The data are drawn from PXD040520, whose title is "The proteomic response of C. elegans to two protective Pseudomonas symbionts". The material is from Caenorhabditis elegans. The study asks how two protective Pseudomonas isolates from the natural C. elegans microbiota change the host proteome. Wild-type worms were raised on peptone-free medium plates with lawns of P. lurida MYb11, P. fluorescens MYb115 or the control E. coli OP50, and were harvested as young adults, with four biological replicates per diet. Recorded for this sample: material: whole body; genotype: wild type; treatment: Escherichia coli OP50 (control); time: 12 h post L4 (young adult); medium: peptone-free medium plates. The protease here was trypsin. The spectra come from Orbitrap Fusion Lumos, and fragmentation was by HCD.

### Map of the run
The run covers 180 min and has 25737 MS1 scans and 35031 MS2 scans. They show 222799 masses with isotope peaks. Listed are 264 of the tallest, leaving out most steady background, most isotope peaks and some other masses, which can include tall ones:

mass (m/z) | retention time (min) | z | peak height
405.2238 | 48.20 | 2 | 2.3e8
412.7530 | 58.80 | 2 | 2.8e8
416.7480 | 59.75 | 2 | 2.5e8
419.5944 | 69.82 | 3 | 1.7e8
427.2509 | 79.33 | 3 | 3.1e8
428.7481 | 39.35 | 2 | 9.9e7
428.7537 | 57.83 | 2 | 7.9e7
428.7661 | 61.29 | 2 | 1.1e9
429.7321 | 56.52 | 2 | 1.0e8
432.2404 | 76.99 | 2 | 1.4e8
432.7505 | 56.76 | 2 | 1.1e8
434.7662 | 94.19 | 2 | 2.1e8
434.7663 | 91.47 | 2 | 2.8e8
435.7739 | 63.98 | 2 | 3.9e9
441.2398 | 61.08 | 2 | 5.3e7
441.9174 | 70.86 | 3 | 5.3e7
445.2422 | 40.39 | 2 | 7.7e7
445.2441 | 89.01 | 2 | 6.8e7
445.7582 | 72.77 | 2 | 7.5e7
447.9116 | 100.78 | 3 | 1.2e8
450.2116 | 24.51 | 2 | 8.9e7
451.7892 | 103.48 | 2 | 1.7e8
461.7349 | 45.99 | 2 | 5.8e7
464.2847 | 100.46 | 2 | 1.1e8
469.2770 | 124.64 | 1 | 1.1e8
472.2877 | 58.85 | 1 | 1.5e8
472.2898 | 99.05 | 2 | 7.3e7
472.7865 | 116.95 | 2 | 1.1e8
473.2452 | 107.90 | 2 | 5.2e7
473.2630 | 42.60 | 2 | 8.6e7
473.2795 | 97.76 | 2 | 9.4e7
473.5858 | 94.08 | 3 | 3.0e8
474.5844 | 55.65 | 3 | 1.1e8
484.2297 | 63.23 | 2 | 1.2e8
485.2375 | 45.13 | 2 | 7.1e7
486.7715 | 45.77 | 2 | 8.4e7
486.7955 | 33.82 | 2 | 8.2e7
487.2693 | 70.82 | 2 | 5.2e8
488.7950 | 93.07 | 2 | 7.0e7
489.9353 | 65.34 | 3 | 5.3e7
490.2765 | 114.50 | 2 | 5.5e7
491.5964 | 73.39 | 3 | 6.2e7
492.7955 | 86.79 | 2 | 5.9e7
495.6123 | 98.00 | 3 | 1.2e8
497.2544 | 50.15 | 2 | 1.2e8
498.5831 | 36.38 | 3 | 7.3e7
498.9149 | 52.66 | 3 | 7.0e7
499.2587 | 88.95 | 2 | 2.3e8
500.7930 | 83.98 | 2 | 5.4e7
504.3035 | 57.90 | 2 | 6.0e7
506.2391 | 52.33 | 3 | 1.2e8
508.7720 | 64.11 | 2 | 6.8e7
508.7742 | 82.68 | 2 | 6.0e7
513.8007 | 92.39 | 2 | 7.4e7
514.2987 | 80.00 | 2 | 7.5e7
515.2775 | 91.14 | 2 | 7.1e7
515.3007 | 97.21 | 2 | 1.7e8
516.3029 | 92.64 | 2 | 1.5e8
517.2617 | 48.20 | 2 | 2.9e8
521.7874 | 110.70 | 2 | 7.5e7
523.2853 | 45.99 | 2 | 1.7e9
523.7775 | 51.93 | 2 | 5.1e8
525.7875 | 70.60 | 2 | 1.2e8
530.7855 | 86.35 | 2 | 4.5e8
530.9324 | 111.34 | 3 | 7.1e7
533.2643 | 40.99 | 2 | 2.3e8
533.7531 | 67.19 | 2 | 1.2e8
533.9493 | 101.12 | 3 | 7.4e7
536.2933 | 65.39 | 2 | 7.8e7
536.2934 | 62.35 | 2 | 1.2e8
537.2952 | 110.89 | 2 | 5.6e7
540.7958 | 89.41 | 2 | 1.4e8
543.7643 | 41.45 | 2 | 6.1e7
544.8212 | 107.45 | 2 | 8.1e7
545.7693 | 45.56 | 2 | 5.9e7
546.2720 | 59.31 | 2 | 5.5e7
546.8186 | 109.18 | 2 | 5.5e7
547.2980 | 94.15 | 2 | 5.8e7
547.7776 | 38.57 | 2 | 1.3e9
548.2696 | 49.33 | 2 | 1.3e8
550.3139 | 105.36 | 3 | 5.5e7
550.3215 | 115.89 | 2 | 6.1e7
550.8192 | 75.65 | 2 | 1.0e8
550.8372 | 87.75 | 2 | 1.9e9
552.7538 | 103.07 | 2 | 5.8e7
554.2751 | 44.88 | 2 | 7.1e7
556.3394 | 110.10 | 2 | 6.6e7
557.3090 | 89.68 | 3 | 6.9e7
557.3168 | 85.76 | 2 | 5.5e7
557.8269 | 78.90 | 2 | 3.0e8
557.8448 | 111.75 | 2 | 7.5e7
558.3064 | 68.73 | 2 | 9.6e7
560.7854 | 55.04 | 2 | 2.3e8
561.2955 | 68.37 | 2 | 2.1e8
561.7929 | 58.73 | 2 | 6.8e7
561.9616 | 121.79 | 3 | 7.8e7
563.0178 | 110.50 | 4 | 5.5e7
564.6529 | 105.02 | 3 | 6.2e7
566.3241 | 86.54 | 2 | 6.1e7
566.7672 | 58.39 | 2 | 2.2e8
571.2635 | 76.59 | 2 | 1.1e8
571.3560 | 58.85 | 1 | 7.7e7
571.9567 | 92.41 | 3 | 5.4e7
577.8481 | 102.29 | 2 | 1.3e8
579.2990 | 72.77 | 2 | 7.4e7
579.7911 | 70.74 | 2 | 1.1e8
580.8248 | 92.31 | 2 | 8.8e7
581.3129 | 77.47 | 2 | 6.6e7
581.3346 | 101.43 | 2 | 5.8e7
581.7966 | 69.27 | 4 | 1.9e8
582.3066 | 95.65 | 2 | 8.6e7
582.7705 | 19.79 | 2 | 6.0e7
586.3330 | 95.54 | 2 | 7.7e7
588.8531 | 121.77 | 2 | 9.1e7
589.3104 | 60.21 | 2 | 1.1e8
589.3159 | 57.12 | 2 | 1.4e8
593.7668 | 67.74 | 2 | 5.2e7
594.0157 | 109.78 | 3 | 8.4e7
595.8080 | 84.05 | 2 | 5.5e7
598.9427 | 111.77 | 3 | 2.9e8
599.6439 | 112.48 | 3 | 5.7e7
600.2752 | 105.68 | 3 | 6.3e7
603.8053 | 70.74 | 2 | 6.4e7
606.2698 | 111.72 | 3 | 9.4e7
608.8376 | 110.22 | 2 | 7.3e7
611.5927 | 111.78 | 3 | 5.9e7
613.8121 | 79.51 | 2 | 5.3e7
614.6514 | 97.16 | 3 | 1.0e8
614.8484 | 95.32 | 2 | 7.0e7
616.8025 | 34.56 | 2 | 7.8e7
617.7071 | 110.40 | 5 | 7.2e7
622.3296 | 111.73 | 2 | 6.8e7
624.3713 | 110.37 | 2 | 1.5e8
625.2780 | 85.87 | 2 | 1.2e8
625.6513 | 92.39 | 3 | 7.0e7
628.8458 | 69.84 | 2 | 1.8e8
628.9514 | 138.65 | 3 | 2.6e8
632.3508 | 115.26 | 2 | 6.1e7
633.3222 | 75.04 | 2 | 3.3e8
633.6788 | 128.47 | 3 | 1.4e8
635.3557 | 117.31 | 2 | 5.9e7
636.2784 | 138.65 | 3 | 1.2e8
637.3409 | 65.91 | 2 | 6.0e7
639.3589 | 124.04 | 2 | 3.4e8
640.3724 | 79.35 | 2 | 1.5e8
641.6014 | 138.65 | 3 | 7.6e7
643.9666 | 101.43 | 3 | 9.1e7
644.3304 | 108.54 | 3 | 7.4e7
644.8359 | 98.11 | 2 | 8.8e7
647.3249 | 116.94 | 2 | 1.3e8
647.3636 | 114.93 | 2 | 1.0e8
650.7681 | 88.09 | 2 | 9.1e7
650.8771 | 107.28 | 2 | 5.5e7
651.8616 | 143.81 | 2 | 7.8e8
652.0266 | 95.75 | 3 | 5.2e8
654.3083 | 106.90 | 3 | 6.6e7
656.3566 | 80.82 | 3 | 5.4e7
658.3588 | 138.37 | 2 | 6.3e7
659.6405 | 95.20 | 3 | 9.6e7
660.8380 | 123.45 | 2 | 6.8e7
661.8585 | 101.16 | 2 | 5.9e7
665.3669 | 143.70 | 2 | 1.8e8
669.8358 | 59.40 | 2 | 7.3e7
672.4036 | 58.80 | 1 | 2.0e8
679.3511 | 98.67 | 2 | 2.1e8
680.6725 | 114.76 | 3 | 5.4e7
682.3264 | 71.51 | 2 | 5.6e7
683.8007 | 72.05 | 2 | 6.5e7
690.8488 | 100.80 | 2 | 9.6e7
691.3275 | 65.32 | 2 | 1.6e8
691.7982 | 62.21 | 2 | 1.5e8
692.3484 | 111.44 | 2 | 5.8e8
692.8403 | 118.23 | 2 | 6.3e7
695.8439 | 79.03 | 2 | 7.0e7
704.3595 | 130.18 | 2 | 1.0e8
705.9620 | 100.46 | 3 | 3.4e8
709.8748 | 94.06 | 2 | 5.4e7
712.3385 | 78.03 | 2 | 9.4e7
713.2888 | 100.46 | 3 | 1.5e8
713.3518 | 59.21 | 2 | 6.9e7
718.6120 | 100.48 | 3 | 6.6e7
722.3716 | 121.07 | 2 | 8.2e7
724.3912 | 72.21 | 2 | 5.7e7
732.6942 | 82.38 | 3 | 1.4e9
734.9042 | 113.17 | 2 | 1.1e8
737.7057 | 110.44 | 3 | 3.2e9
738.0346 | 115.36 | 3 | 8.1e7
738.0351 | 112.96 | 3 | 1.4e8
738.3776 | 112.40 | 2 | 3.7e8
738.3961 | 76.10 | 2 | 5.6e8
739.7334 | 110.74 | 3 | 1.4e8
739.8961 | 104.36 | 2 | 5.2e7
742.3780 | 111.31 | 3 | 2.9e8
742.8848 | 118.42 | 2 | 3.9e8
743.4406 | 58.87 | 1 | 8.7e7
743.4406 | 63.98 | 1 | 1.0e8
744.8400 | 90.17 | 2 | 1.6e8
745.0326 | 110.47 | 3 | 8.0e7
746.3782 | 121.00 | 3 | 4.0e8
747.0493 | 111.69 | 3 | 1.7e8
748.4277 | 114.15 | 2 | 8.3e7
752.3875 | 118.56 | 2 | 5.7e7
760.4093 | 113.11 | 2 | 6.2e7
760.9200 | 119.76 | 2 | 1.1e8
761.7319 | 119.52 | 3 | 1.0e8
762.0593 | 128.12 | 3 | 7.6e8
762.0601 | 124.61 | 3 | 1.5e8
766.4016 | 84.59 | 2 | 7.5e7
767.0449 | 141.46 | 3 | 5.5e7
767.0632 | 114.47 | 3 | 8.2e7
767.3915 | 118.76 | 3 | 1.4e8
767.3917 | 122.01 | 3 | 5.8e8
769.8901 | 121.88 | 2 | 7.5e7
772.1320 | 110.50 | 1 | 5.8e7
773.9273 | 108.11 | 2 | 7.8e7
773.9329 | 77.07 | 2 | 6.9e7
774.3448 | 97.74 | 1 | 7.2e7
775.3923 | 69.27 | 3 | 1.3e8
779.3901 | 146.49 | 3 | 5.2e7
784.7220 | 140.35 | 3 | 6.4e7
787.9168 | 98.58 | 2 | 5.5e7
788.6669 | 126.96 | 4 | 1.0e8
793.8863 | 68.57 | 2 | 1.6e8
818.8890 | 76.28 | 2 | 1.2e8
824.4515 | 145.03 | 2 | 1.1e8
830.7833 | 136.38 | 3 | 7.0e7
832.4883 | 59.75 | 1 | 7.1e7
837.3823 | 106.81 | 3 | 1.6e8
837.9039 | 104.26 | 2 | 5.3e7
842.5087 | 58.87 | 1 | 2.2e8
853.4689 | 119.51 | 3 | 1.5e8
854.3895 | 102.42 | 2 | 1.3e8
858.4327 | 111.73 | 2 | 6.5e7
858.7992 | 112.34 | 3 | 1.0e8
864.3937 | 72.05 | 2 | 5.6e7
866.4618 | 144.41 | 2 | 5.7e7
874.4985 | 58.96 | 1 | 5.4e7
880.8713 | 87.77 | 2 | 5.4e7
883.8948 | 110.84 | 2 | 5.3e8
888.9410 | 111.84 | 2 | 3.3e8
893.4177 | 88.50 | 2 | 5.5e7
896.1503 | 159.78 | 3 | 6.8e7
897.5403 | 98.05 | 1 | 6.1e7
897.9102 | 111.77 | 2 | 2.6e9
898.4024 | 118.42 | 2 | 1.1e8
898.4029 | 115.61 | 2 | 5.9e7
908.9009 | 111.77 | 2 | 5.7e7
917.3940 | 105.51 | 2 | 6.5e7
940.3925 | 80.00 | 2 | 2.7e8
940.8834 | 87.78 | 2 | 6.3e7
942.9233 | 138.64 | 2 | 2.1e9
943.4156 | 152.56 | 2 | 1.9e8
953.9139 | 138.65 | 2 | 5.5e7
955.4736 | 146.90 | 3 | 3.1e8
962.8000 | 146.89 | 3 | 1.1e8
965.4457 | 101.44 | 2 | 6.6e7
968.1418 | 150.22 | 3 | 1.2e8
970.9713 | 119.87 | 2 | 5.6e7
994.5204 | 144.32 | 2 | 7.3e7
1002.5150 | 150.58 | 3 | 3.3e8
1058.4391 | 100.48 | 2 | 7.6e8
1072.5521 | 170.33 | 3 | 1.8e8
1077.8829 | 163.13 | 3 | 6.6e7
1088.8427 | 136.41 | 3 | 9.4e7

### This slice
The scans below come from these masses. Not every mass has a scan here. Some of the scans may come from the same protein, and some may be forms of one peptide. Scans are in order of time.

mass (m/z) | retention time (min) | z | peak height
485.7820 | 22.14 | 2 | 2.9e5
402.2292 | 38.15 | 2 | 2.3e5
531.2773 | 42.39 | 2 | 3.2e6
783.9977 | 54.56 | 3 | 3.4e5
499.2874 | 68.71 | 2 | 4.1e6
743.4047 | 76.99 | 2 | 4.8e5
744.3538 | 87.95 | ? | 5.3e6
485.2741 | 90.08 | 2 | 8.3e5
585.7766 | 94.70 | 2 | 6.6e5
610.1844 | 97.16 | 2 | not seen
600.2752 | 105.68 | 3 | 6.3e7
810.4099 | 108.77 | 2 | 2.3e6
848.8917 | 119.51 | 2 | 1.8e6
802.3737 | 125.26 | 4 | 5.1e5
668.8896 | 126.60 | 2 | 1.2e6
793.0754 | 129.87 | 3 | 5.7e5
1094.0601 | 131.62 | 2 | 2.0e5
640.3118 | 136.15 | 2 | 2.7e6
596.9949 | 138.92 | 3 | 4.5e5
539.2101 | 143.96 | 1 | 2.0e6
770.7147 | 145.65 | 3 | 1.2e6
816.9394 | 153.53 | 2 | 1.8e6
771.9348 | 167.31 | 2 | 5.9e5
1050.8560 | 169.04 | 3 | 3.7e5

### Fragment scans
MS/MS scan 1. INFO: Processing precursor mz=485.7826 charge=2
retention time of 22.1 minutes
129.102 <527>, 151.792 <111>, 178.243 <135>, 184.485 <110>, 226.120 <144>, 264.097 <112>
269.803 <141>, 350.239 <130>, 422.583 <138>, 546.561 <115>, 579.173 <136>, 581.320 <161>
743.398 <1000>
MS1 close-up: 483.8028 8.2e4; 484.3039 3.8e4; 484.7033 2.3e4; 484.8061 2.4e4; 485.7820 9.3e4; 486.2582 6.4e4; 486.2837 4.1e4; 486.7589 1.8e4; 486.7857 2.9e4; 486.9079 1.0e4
Potential peptides:
- KVEIQEPK: about even, 55%
- none of these: about even, 45%
Fragment annotation: 129.10 is y1-H2O | 581.32 is b5-NH3 | 743.40 is y6

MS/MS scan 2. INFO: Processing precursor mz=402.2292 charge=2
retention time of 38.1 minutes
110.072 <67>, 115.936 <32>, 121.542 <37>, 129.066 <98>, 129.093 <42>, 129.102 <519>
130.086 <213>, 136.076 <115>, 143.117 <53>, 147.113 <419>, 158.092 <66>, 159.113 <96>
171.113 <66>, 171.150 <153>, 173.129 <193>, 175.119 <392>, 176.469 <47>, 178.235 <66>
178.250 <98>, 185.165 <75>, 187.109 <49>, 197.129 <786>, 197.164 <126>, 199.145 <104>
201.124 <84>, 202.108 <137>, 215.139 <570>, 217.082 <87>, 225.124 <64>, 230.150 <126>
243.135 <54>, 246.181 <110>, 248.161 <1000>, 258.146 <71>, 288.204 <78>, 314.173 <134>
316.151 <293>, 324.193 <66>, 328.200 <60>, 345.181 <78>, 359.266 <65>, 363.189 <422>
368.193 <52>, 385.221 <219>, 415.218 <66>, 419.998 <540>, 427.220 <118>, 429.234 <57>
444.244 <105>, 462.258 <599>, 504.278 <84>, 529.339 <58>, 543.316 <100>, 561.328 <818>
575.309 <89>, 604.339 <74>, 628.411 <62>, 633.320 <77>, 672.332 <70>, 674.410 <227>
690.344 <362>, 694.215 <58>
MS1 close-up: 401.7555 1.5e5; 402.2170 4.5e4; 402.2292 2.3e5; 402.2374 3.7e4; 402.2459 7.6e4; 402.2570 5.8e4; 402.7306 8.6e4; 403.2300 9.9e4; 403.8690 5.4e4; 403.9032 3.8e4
Potential peptides:
- EIVVDTK: almost certain, 98%
Fragment annotation: 129.10 is y1-H2O | 130.09 is y1-NH3 | 147.11 is y1 | 171.15 is int. VV-CO | 199.15 is int. VV | 215.14 is a2 | 217.08 is int. DT | 225.12 is b2-H2O | 230.15 is y2-H2O | 243.14 is b2 | 248.16 is y2 | 314.17 is int. VVD | 316.15 is int. VDT | 324.19 is b3-H2O | 345.18 is y3-H2O | 363.19 is y3 | 415.22 is int. VVDT | 444.24 is y4-H2O | 462.26 is y4 | 543.32 is y5-H2O | 561.33 is y5 | 674.41 is y6

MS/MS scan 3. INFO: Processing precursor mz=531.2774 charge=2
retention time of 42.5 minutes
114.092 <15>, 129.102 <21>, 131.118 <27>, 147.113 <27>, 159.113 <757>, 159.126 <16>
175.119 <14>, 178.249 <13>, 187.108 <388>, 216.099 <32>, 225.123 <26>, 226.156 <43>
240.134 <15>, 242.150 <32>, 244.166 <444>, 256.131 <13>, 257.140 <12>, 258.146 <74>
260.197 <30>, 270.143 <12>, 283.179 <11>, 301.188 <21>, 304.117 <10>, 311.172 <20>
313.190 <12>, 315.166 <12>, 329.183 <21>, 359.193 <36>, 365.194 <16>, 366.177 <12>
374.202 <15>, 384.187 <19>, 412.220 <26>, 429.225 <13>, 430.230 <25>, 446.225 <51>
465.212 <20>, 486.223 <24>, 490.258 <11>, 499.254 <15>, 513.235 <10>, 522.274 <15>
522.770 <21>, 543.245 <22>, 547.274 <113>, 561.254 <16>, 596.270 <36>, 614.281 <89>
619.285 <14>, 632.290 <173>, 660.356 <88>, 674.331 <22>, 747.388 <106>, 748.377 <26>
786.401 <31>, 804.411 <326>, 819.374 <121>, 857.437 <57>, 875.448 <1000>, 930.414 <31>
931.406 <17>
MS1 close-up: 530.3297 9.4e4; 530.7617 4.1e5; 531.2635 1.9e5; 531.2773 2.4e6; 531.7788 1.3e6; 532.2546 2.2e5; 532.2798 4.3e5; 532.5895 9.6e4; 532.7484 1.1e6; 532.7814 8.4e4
Potential peptides:
- SVAGSLTSDPK: almost certain, 99%
Fragment annotation: 129.10 is y1-H2O | 147.11 is y1 | 159.11 is a2 | 187.11 is b2 | 216.10 is int. AGS | 226.16 is y2-H2O | 240.13 is b3-H2O | 244.17 is y2 | 258.15 is b3 | 304.12 is int. TSD | 315.17 is b4 | 329.18 is int. AGSL | 359.19 is y3 | 365.19 is y7-H2O^2 | 374.20 is y7^2 | 384.19 is b5-H2O | 429.23 is y9-H2O^2 | 446.23 is y4 | 522.27 is prec-H2O^2 | 522.77 is prec-NH3^2 | 547.27 is y5 | 660.36 is y6 | 747.39 is y7 | 786.40 is y8-H2O | 804.41 is y8 | 857.44 is y9-H2O | 875.45 is y9

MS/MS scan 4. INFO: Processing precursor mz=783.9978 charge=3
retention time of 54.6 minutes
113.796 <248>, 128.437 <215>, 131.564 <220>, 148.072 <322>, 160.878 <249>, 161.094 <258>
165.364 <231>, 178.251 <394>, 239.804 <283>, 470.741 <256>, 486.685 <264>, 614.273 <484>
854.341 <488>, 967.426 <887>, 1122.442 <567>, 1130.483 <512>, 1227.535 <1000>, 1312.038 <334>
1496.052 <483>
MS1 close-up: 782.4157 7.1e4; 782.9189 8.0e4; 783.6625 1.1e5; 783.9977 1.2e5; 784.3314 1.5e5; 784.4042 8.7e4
Potential peptides: unidentified

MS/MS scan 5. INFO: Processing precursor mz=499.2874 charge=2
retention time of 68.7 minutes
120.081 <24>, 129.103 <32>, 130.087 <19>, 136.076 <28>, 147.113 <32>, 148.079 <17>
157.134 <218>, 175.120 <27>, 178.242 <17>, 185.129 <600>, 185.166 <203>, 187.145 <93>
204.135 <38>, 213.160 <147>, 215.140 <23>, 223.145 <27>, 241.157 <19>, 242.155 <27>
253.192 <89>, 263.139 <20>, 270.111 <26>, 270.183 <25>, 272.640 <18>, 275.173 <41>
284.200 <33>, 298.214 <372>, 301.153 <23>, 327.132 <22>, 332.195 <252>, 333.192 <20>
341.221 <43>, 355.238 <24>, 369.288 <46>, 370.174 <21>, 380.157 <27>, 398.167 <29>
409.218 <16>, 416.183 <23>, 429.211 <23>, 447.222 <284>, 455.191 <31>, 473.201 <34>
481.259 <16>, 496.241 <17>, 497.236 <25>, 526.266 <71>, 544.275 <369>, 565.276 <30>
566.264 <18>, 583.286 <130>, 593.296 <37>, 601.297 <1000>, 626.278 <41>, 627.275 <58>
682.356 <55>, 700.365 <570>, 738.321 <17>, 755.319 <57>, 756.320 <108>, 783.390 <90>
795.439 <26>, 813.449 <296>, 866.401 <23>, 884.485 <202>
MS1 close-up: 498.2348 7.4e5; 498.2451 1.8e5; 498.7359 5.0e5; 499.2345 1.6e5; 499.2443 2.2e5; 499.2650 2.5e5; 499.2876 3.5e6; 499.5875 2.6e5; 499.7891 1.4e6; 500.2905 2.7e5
Potential peptides:
- IALVGPN(deam)GAGK: almost certain, 99%
Fragment annotation: 129.10 is y1-H2O | 130.09 is y1-NH3 | 147.11 is y1 | 157.13 is a2 | 185.13 is b2 | 185.17 is int. LV-CO | 204.14 is y2 | 213.16 is int. LV | 270.11 is int. GPN(deam) | 270.18 is int. LVG | 272.64 is y6^2 | 275.17 is y3 | 284.20 is int. ALV | 298.21 is b3 | 301.15 is y7^2 | 327.13 is int. GPN(deam)G | 332.20 is y4 | 341.22 is int. ALVG | 398.17 is int. PN(deam)GAG | 447.22 is y5 | 544.28 is y6 | 601.30 is y7 | 700.37 is y8 | 813.45 is y9 | 884.49 is y10

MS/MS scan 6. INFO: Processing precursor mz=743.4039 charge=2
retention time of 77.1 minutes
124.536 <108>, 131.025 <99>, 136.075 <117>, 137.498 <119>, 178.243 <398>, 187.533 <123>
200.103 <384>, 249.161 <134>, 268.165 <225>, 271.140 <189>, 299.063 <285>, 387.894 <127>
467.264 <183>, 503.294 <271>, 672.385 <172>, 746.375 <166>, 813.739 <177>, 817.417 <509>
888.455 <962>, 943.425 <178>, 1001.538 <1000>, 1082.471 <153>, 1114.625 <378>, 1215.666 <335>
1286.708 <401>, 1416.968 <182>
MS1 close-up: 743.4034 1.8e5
Potential peptides:
- AQATLLAAQDQSIR: almost certain, 99%
Fragment annotation: 200.10 is b2 | 271.14 is b3 | 467.26 is b5-H2O | 503.29 is y4 | 746.38 is y6 | 817.42 is y7 | 888.46 is y8 | 1001.54 is y9 | 1114.63 is y10 | 1215.67 is y11 | 1286.71 is y12

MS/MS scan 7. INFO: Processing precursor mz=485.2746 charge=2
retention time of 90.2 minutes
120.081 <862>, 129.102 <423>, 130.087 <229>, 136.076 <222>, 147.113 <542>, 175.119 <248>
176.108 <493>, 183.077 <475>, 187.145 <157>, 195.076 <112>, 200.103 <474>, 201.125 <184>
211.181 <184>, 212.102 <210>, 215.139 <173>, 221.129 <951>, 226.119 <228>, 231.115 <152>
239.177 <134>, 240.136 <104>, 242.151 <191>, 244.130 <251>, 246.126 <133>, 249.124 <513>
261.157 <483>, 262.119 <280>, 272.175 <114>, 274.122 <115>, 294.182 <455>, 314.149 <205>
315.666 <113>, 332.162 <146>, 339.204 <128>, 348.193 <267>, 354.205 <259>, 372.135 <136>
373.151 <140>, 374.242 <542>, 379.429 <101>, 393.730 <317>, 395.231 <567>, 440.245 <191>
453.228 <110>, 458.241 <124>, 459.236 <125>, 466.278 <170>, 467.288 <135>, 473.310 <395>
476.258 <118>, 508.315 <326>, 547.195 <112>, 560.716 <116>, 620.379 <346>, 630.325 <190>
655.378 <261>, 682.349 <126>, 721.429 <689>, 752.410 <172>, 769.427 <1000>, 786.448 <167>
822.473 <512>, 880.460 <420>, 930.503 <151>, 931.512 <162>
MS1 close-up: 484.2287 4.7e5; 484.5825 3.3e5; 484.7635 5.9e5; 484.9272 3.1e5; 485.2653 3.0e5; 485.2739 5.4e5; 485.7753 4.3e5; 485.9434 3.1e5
Potential peptides:
- FTTFVLNK: almost certain, 99%
Fragment annotation: 120.08 is imm F | 129.10 is y1-H2O | 130.09 is y1-NH3 | 147.11 is y1 | 221.13 is a2 | 231.12 is b2-H2O | 244.13 is y2-NH3 | 249.12 is b2 | 261.16 is y2 | 332.16 is b3-H2O | 348.19 is int. TFV | 374.24 is y3 | 473.31 is y4 | 620.38 is y5 | 721.43 is y6 | 822.47 is y7
Probable co-eluting peptide: AQNFLTFK, 2+, precursor 484.76. Ions: 200.10 is b2 | 294.18 is y2 | 314.15 is b3 | 395.23 is y3 | 508.32 is y4 | 769.43 is y6

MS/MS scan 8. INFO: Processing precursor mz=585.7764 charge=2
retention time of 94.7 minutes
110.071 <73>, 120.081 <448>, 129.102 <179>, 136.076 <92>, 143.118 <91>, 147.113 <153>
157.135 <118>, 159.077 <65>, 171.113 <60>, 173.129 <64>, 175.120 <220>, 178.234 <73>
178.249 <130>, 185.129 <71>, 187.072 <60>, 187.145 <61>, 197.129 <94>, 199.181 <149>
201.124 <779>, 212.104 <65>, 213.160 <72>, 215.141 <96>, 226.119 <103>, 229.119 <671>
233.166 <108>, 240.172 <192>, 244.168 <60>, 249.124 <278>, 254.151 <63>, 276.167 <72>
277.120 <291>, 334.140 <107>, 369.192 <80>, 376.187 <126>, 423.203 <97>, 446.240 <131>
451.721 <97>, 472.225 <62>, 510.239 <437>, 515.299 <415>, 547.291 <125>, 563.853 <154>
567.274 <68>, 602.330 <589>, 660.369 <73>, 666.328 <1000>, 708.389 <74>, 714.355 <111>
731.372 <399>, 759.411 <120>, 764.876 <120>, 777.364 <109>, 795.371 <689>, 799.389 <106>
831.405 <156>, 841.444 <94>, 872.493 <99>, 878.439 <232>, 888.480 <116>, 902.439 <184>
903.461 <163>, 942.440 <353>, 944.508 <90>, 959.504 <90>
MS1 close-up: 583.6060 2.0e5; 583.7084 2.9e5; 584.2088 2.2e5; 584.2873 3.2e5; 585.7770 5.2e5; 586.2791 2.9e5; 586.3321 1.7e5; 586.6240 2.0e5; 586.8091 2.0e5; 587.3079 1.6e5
Potential peptides:
- DLFEGVSM(ox)TR: almost certain, 99%
Fragment annotation: 120.08 is imm F | 159.08 is int. EG-CO | 175.12 is y1 | 187.07 is int. EG | 201.12 is a2 | 229.12 is b2 | 249.12 is int. FE-CO | 276.17 is y2 | 277.12 is int. FE | 334.14 is int. FEG | 376.19 is b3 | 423.20 is y3 | 446.24 is y4-CH4SO | 510.24 is y4 | 602.33 is y6-CH4SO | 666.33 is y6 | 731.37 is y7-CH4SO | 777.36 is y7-H2O | 795.37 is y7 | 878.44 is y8-CH4SO | 942.44 is y8

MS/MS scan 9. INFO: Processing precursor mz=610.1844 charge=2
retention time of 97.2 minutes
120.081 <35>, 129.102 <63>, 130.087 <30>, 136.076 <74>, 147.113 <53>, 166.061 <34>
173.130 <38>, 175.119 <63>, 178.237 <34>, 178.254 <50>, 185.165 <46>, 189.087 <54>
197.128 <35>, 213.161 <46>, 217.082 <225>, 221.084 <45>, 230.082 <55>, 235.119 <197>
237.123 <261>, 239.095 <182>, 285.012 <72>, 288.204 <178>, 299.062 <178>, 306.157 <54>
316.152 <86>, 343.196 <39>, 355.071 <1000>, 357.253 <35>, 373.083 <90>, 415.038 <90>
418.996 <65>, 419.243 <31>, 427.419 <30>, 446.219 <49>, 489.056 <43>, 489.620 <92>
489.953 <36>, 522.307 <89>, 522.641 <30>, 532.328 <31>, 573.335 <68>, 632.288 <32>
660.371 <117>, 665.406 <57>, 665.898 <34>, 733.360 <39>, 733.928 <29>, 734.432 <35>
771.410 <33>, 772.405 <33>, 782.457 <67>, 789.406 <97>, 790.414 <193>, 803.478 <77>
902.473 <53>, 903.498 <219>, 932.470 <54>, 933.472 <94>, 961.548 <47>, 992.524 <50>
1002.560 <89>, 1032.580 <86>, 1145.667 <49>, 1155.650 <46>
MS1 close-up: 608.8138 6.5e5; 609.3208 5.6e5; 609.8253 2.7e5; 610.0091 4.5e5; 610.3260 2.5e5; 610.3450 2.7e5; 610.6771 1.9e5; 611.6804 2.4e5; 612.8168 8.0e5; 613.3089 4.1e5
Potential peptides: not identified

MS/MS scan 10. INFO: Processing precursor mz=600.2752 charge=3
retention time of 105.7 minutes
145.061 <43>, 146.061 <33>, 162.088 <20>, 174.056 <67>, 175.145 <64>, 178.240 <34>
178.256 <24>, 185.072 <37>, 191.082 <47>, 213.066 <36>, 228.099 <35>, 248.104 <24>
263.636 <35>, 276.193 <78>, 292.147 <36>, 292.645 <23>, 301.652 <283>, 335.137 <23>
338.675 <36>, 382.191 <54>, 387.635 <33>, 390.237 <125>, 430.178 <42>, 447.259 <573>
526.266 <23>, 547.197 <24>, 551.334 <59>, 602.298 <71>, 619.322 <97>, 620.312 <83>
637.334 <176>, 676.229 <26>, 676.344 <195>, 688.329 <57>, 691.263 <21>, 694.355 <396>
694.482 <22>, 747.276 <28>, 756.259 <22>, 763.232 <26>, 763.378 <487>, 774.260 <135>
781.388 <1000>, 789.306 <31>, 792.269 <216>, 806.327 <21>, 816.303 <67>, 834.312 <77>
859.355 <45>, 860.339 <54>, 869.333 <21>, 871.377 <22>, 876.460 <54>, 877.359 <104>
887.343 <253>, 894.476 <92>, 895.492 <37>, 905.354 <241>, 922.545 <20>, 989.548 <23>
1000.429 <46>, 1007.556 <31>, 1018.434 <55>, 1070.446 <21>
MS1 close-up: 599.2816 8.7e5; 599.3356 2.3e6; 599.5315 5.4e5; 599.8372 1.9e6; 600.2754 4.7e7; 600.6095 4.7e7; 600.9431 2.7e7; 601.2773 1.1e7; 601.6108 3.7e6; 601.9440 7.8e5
Potential peptides: unknown

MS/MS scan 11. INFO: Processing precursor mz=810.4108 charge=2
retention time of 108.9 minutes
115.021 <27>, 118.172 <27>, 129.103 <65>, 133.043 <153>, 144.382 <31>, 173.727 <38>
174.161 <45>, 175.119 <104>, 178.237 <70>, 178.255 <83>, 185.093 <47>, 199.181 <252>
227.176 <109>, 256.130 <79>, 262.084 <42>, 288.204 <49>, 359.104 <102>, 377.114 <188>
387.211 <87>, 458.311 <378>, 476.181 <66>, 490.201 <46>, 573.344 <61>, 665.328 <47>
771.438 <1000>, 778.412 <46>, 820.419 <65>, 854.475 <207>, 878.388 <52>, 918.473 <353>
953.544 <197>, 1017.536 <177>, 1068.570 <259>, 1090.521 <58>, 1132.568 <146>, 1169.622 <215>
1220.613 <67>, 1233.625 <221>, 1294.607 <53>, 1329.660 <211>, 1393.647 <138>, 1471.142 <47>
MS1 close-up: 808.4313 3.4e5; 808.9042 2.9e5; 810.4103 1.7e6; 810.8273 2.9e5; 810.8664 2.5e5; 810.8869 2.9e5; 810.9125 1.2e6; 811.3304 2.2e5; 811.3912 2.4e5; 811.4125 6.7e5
Potential peptides:
- LLC(cam)TDVM(ox)PTDGLIR: almost certain, 99%
Fragment annotation: 133.04 is imm C(cam) | 175.12 is y1 | 199.18 is a2 | 227.18 is b2 | 262.08 is int. C(cam)T | 288.20 is y2 | 359.10 is int. C(cam)TD-H2O | 377.11 is int. C(cam)TD | 387.21 is b3 | 458.31 is y4 | 476.18 is int. C(cam)TDV | 490.20 is int. LC(cam)TD | 573.34 is y5 | 771.44 is y7 | 778.41 is prec-CH4SO^2 | 854.48 is y8-CH4SO | 918.47 is y8 | 953.54 is y9-CH4SO | 1017.54 is y9 | 1068.57 is y10-CH4SO | 1132.57 is y10 | 1169.62 is y11-CH4SO | 1233.63 is y11 | 1393.65 is y12

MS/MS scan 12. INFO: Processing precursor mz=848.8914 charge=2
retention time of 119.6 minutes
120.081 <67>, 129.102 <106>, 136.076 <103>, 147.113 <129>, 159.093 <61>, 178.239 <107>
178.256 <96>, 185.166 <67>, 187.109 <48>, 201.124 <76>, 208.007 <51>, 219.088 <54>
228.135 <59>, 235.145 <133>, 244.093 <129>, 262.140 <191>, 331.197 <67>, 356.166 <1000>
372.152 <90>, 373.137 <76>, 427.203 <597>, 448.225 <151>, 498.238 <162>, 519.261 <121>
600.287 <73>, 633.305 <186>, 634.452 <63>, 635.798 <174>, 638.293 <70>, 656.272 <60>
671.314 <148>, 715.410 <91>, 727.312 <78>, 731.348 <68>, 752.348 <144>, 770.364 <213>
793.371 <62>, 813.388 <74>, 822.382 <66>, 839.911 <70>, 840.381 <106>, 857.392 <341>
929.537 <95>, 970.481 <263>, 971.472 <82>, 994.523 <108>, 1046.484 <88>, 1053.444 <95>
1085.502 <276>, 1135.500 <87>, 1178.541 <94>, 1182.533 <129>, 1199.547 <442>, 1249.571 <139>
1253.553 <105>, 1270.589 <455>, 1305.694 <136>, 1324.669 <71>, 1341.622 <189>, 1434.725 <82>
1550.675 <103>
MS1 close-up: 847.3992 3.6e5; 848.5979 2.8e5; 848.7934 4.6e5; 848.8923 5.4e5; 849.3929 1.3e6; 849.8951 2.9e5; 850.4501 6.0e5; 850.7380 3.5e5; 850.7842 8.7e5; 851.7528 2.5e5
Potential peptides:
- C(pyrocam)VLAANDLSHNAWDK: more likely than not, 70%
- none of these: less likely, 30%
Fragment annotation: 129.10 is y1-H2O | 147.11 is y1 | 159.09 is imm W | 201.12 is int. LS | 262.14 is y2 | 356.17 is b3 | 372.15 is int. AAND | 427.20 is b4 | 448.23 is y3 | 498.24 is b5 | 519.26 is y4 | 600.29 is y10^2 | 633.31 is y5 | 635.80 is y11^2 | 671.31 is y12^2 | 727.31 is b7 | 752.35 is y6-H2O | 770.36 is y6 | 822.38 is b8-H2O | 857.39 is y7 | 970.48 is y8 | 1046.48 is b10-H2O | 1085.50 is y9 | 1178.54 is b11 | 1182.53 is y10-NH3 | 1199.55 is y10 | 1249.57 is b12 | 1253.55 is y11-NH3 | 1270.59 is y11 | 1341.62 is y12 | 1550.68 is b14

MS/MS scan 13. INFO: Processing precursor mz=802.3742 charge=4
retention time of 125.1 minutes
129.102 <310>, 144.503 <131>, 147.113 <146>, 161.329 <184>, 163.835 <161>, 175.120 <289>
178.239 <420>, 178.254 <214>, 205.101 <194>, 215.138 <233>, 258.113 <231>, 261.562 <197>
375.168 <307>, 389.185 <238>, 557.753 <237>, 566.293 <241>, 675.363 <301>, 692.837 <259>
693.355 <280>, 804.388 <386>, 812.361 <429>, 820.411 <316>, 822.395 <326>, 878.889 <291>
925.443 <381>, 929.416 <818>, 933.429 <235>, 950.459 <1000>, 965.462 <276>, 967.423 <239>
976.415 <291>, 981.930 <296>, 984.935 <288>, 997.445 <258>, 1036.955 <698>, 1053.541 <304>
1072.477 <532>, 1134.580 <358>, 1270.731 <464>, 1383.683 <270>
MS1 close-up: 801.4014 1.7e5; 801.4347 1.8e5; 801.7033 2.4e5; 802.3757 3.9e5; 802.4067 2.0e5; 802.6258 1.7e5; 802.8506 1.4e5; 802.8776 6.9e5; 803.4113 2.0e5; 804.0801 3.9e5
Potential peptides:
- ELEHLAEQLASQTDEESQDKLMDVYER: almost certain, 99%
Fragment annotation: 175.12 is y1 | 215.14 is a2 | 566.29 is y4 | 693.36 is b6 | 804.39 is b7-H2O | 812.36 is y6 | 822.40 is b7 | 878.89 is y14^2 | 925.44 is y7 | 929.42 is y15^2 | 933.43 is b8-NH3 | 950.46 is b8 | 984.94 is y16-NH3^2 | 1036.96 is y17^2 | 1053.54 is y8 | 1072.48 is y18^2 | 1134.58 is b10

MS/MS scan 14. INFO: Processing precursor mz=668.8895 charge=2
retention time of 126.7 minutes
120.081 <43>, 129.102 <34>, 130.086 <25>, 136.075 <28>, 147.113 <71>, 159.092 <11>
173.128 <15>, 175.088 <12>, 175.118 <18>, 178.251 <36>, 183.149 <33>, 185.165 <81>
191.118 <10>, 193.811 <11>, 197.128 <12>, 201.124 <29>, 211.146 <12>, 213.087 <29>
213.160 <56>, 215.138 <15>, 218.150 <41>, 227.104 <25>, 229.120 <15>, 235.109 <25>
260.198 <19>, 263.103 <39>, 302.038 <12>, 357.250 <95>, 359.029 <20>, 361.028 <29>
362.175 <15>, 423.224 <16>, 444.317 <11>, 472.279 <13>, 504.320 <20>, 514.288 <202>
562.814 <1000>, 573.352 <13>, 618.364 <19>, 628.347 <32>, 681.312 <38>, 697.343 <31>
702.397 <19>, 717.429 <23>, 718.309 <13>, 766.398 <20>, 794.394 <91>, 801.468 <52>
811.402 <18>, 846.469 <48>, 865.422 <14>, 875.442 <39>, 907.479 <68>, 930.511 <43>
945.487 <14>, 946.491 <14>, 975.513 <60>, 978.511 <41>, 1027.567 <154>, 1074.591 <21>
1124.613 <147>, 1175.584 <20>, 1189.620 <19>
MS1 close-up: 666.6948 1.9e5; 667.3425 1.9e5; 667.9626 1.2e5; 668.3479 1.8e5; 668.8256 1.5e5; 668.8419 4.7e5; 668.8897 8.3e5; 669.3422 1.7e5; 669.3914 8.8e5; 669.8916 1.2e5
Potential peptides:
- VLPPEVEEILAK: almost certain, 99%
Fragment annotation: 129.10 is y1-H2O | 130.09 is y1-NH3 | 147.11 is y1 | 183.15 is int. LP-CO | 185.17 is a2 | 201.12 is y2-NH3 | 211.15 is int. LP | 213.16 is b2 | 218.15 is y2 | 227.10 is int. PE | 229.12 is int. EV | 423.22 is int. PPEV | 444.32 is y4 | 514.29 is y9^2 | 562.81 is y10^2 | 573.35 is y5 | 681.31 is int. PPEVEE | 697.34 is int. PEVEEI | 702.40 is y6 | 801.47 is y7 | 875.44 is b8-H2O | 930.51 is y8 | 1027.57 is y9 | 1124.61 is y10

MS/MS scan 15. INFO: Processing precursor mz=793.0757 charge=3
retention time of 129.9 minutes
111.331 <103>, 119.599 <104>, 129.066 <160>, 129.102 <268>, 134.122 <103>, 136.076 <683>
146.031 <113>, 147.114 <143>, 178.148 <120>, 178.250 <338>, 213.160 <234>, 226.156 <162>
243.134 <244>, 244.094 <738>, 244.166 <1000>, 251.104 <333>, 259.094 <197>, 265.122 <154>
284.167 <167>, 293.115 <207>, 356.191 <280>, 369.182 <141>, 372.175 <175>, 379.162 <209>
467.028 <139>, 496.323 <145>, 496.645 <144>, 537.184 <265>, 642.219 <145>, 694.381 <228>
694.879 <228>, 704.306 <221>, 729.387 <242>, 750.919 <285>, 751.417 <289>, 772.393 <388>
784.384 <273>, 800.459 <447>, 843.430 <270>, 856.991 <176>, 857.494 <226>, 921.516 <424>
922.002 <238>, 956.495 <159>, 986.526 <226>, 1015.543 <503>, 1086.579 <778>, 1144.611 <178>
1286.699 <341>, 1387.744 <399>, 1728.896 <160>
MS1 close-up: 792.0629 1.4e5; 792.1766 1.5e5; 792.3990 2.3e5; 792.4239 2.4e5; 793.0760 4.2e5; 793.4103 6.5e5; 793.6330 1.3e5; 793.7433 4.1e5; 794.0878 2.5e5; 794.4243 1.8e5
Potential peptides:
- GADYEEIVLTSIAGEDKTQIPK: almost certain, 99%
Fragment annotation: 129.07 is b2 | 129.10 is y1-H2O | 136.08 is imm Y | 147.11 is y1 | 213.16 is int. IV | 226.16 is y2-H2O | 243.13 is int. EI | 244.09 is b3 | 244.17 is y2 | 259.09 is int. EE | 293.12 is int. YE | 372.18 is int. EEI | 537.18 is int. DYEE | 694.38 is y13^2 | 694.88 is y13^2+i | 750.92 is y14^2 | 751.42 is y14^2+i | 800.46 is y15^2 | 856.99 is y16^2 | 857.49 is y16^2+i | 921.52 is y17^2 | 1015.54 is y9 | 1086.58 is y10 | 1286.70 is y12 | 1387.74 is y13

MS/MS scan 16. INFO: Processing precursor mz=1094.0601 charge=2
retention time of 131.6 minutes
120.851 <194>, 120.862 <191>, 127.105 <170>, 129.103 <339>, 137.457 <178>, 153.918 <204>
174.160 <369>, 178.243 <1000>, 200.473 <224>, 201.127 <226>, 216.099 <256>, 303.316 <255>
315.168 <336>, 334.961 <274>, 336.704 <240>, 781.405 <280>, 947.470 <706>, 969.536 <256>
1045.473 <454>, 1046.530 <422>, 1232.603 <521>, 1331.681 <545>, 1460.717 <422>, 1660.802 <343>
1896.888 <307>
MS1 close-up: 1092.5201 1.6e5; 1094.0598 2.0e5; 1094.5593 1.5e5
Potential peptides:
- LVSQVAEEVWVC(cam)DNQGILK: highly likely, 90%
Fragment annotation: 129.10 is y1-H2O | 315.17 is int. VSQ | 947.47 is y8 | 1046.53 is y9 | 1232.60 is y10 | 1331.68 is y11 | 1460.72 is y12 | 1660.80 is y14

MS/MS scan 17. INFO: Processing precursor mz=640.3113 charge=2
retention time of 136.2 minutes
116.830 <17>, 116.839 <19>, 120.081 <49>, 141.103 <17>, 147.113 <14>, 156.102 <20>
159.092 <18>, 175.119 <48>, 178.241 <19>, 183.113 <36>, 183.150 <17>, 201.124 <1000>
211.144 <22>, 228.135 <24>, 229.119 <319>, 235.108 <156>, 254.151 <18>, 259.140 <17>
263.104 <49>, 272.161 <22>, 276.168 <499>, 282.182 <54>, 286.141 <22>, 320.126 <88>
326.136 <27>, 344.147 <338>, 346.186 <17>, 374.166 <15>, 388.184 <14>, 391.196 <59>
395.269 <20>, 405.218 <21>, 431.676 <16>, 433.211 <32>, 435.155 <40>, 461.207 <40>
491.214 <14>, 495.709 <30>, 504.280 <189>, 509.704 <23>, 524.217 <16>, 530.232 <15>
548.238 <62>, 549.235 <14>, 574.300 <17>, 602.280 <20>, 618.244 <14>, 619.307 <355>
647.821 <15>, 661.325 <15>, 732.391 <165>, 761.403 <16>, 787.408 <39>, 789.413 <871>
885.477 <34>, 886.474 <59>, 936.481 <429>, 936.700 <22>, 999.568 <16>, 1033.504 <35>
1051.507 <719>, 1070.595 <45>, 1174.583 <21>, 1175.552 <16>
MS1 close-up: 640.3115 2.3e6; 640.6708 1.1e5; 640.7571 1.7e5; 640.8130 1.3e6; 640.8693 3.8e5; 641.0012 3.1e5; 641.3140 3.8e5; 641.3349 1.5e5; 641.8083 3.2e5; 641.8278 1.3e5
Potential peptides:
- DIDFGIDLDTR: almost certain, 99%
Fragment annotation: 120.08 is imm F | 175.12 is y1 | 201.12 is a2 | 229.12 is b2 | 235.11 is int. DF-CO | 259.14 is y2-NH3 | 263.10 is int. DF | 276.17 is y2 | 286.14 is int. GID | 320.13 is int. DFG | 326.14 is b3-H2O | 344.15 is b3 | 374.17 is y3-NH3 | 391.20 is y3 | 433.21 is int. IDFG | 491.21 is b4 | 504.28 is y4 | 548.24 is b5 | 602.28 is y5-NH3 | 619.31 is y5 | 661.33 is b6 | 732.39 is y6 | 789.41 is y7 | 936.48 is y8 | 1033.50 is y9-H2O | 1051.51 is y9

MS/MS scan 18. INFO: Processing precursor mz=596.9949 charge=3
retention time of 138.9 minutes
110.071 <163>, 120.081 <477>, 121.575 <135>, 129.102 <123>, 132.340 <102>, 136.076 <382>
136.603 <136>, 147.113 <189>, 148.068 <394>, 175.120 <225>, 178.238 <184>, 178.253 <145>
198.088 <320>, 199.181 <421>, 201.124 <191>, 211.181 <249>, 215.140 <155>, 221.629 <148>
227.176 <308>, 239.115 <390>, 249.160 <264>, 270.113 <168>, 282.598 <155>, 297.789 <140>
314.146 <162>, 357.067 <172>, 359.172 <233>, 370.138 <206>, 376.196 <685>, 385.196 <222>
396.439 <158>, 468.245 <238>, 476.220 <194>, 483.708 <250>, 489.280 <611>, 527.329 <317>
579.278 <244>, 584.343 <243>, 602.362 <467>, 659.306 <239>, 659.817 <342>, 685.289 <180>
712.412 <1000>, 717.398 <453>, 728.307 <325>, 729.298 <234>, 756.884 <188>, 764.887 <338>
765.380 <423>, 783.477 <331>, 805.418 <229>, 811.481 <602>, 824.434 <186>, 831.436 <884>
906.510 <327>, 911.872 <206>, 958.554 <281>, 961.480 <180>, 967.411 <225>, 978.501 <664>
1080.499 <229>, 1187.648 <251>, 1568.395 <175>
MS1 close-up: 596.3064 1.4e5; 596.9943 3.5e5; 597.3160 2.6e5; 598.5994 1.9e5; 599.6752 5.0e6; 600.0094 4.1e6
Potential peptides:
- RIGSIANVFNDLLSGGR: almost certain, 99%
Fragment annotation: 120.08 is imm F | 175.12 is y1 | 359.17 is y4-NH3 | 376.20 is y4 | 489.28 is y5 | 527.33 is b5 | 602.36 is y6 | 712.41 is b7 | 717.40 is y7 | 811.48 is b8 | 831.44 is y8 | 958.55 is b9 | 961.48 is y9-NH3 | 978.50 is y9

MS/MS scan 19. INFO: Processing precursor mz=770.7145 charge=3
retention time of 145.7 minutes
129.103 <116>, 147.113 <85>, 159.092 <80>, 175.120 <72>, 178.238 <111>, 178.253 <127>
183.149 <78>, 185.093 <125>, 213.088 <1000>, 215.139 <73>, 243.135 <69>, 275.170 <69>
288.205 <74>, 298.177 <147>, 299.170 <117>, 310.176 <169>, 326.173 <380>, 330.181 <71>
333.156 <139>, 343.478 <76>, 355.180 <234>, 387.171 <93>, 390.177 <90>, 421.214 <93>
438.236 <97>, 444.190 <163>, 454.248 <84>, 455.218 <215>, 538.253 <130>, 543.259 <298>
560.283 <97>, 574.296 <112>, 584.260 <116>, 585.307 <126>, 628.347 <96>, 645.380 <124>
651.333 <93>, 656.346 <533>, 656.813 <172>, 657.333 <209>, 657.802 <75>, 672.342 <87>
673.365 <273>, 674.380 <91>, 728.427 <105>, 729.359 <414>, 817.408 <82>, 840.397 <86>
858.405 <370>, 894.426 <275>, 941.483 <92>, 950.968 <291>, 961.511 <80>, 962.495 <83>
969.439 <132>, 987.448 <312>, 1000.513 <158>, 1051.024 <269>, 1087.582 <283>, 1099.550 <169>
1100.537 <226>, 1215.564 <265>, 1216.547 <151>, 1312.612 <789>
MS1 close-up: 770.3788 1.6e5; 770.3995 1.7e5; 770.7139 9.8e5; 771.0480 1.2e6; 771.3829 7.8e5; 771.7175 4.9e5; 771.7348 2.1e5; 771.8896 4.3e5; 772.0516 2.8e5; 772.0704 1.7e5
Potential peptides:
- IANFAGVPDIPDLEEGSFQYK: almost certain, 99%
Fragment annotation: 129.10 is y1-H2O | 147.11 is y1 | 299.17 is b3 | 310.18 is y2 | 326.17 is int. PDI | 333.16 is int. ANF | 390.18 is int. NFAG | 421.21 is y3-NH3 | 438.24 is y3 | 455.22 is int. PDLE | 538.25 is int. PDIPD | 574.30 is b6 | 584.26 is int. PDLEE | 585.31 is y4 | 656.35 is b7-NH3 | 656.81 is y11^2 | 672.34 is y5 | 673.37 is b7 | 729.36 is y6 | 840.40 is y7-H2O | 858.41 is y7 | 969.44 is y8-H2O | 987.45 is y8 | 1100.54 is y9 | 1215.56 is y10 | 1312.61 is y11

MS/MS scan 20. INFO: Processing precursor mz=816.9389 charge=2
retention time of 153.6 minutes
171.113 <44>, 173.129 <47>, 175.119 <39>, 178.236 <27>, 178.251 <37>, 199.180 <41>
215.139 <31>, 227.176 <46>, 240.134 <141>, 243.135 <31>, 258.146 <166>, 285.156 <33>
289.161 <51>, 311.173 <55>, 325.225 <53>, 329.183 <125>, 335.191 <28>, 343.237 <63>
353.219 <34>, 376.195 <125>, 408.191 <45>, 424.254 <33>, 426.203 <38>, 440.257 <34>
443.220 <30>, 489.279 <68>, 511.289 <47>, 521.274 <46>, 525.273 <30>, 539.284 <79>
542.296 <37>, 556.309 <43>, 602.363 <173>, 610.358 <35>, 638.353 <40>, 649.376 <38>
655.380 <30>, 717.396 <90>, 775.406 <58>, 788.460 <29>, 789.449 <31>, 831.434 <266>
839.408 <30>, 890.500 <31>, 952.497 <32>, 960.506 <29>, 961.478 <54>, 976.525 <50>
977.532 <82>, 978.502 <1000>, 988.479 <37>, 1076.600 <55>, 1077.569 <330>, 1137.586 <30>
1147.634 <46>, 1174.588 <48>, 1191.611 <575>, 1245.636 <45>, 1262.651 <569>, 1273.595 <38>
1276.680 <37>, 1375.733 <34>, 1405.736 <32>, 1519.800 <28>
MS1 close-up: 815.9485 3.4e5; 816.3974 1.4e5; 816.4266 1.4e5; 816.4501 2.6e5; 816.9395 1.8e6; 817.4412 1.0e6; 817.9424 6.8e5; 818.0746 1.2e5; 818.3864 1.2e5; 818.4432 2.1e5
Against scan 18, the neutral mass is about 156.10 Da lighter. The peaks in common include scan 18's y1, y4, y5, y6, y7, y8 and y9. Moved by the same mass: scan 18's b7 to 556.31 (b6 here), b8 to 655.38 (b7 here).
Potential peptides:
- IGSIANVFNDLLSGGR: almost certain, 99%
Fragment annotation: 171.11 is b2 | 175.12 is y1 | 199.18 is int. LL-CO | 227.18 is int. LL | 240.13 is b3-H2O | 258.15 is b3 | 285.16 is int. ANV | 289.16 is y3 | 329.18 is int. GSIA | 353.22 is b4-H2O | 376.20 is y4 | 424.25 is b5-H2O | 489.28 is y5 | 539.28 is y10^2 | 556.31 is b6 | 602.36 is y6 | 638.35 is b7-NH3 | 655.38 is b7 | 717.40 is y7 | 831.43 is y8 | 961.48 is y9-NH3 | 978.50 is y9 | 1077.57 is y10 | 1174.59 is y11-NH3 | 1191.61 is y11 | 1262.65 is y12 | 1375.73 is y13 | 1519.80 is y15

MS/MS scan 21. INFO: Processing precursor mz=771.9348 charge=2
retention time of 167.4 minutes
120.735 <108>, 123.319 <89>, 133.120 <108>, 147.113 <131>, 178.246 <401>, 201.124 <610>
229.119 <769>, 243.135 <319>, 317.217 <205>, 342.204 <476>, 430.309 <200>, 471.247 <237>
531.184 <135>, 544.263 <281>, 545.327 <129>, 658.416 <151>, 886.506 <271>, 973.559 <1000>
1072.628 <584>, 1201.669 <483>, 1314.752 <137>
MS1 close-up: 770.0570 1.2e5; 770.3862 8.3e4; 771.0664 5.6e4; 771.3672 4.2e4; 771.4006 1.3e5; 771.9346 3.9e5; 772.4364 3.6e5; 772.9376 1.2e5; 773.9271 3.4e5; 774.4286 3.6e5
Potential peptides:
- DLLEVSDILDIAVK: almost certain, 99%
Fragment annotation: 147.11 is y1 | 201.12 is a2 | 229.12 is b2 | 243.14 is int. LE | 317.22 is y3 | 342.20 is b3 | 430.31 is y4 | 471.25 is b4 | 545.33 is y5 | 658.42 is y6 | 973.56 is y9 | 1072.63 is y10 | 1201.67 is y11 | 1314.75 is y12

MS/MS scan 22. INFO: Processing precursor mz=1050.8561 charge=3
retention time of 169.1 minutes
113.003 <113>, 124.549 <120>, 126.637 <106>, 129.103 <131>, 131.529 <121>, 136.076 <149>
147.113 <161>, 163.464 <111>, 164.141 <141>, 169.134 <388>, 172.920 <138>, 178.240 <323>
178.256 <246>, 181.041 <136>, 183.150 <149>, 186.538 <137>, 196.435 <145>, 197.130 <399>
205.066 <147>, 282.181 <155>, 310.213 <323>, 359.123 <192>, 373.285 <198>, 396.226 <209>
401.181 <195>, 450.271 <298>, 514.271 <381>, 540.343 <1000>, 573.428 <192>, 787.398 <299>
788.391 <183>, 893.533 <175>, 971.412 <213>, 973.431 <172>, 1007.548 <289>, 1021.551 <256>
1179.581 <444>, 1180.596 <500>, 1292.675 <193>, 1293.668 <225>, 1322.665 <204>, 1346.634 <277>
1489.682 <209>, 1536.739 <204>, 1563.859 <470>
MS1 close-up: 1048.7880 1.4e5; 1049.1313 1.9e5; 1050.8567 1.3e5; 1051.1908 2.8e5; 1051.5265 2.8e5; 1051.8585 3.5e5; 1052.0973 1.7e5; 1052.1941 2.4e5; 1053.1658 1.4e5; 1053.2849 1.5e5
Potential peptides:
- GM(ox)PVLPALNYLDLSDNELGDDASFDVLIK: highly likely, 90%
Fragment annotation: 129.10 is y1-H2O | 136.08 is imm Y | 147.11 is y1 | 205.07 is b2 | 373.29 is y3 | 401.18 is b4 | 450.27 is b5-CH4SO | 514.27 is b5 | 1007.55 is y9 | 1179.58 is y11 | 1292.68 is y12 | 1293.67 is y12+i

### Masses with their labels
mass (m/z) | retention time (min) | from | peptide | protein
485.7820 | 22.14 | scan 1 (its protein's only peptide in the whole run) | KVEIQEPK (uncertain) | ZM domain-containing protein (Q9XVW8), if the peptide is right (rests on one peptide)
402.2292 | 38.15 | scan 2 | EIVVDTK | abcf-2
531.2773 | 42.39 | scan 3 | SVAGSLTSDPK | abcf-2
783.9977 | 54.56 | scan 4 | no label | -
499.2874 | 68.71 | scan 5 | IALVGPN(deam)GAGK | abcf-2
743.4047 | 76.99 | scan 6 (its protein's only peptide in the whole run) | AQATLLAAQDQSIR | let-611 (rests on one peptide)
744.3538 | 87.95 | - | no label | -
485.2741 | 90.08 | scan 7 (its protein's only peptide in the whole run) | FTTFVLNK | CUB-like domain-containing protein (G5ECH9) (rests on one peptide)
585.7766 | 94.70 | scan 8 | DLFEGVSM(ox)TR | C34C12.8
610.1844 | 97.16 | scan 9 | no label | -
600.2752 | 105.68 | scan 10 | no label | -
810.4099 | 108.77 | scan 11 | LLC(cam)TDVM(ox)PTDGLIR | abcf-2
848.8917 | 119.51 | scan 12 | C(pyrocam)VLAANDLSHNAWDK (uncertain) | DUF19 domain-containing protein (Q22562), if the peptide is right
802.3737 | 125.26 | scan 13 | ELEHLAEQLASQTDEESQDKLMDVYER | abcf-2
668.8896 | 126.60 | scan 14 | VLPPEVEEILAK | hxk-3
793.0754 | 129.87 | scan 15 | GADYEEIVLTSIAGEDKTQIPK | C34C12.8
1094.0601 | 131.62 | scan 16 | LVSQVAEEVWVC(cam)DNQGILK | abcf-2
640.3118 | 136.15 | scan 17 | DIDFGIDLDTR | abcf-2
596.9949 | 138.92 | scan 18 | RIGSIANVFNDLLSGGR | DUF19 domain-containing protein (Q22562)
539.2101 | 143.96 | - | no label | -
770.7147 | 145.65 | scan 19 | IANFAGVPDIPDLEEGSFQYK | DUF19 domain-containing protein (Q22562)
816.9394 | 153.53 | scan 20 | IGSIANVFNDLLSGGR | DUF19 domain-containing protein (Q22562)
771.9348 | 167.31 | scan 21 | DLLEVSDILDIAVK | C34C12.8
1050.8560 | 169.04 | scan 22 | GM(ox)PVLPALNYLDLSDNELGDDASFDVLIK | T19H12.2

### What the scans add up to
- Scans 2, 3, 5, 11, 13, 16 and 17: 7 peptides of ABC transporter domain-containing protein (abcf-2, G5EFG4). These scans cover residues 68-78, 95-101, 167-193, 413-434, 440-453 and 573-591 of its 622 residues.
- Scans 8, 15 and 21: 3 peptides of GrpE protein homolog, mitochondrial (C34C12.8, Q18421). These scans cover residues 52-73, 129-142 and 158-167 of its 237 residues.
- Scans 18, 19 and 20: 3 peptides of DUF19 domain-containing protein (CELE_T19B10.2, Q22562). These scans cover residues 142-162 and 248-264 of its 368 residues. Scan 12 may belong here too.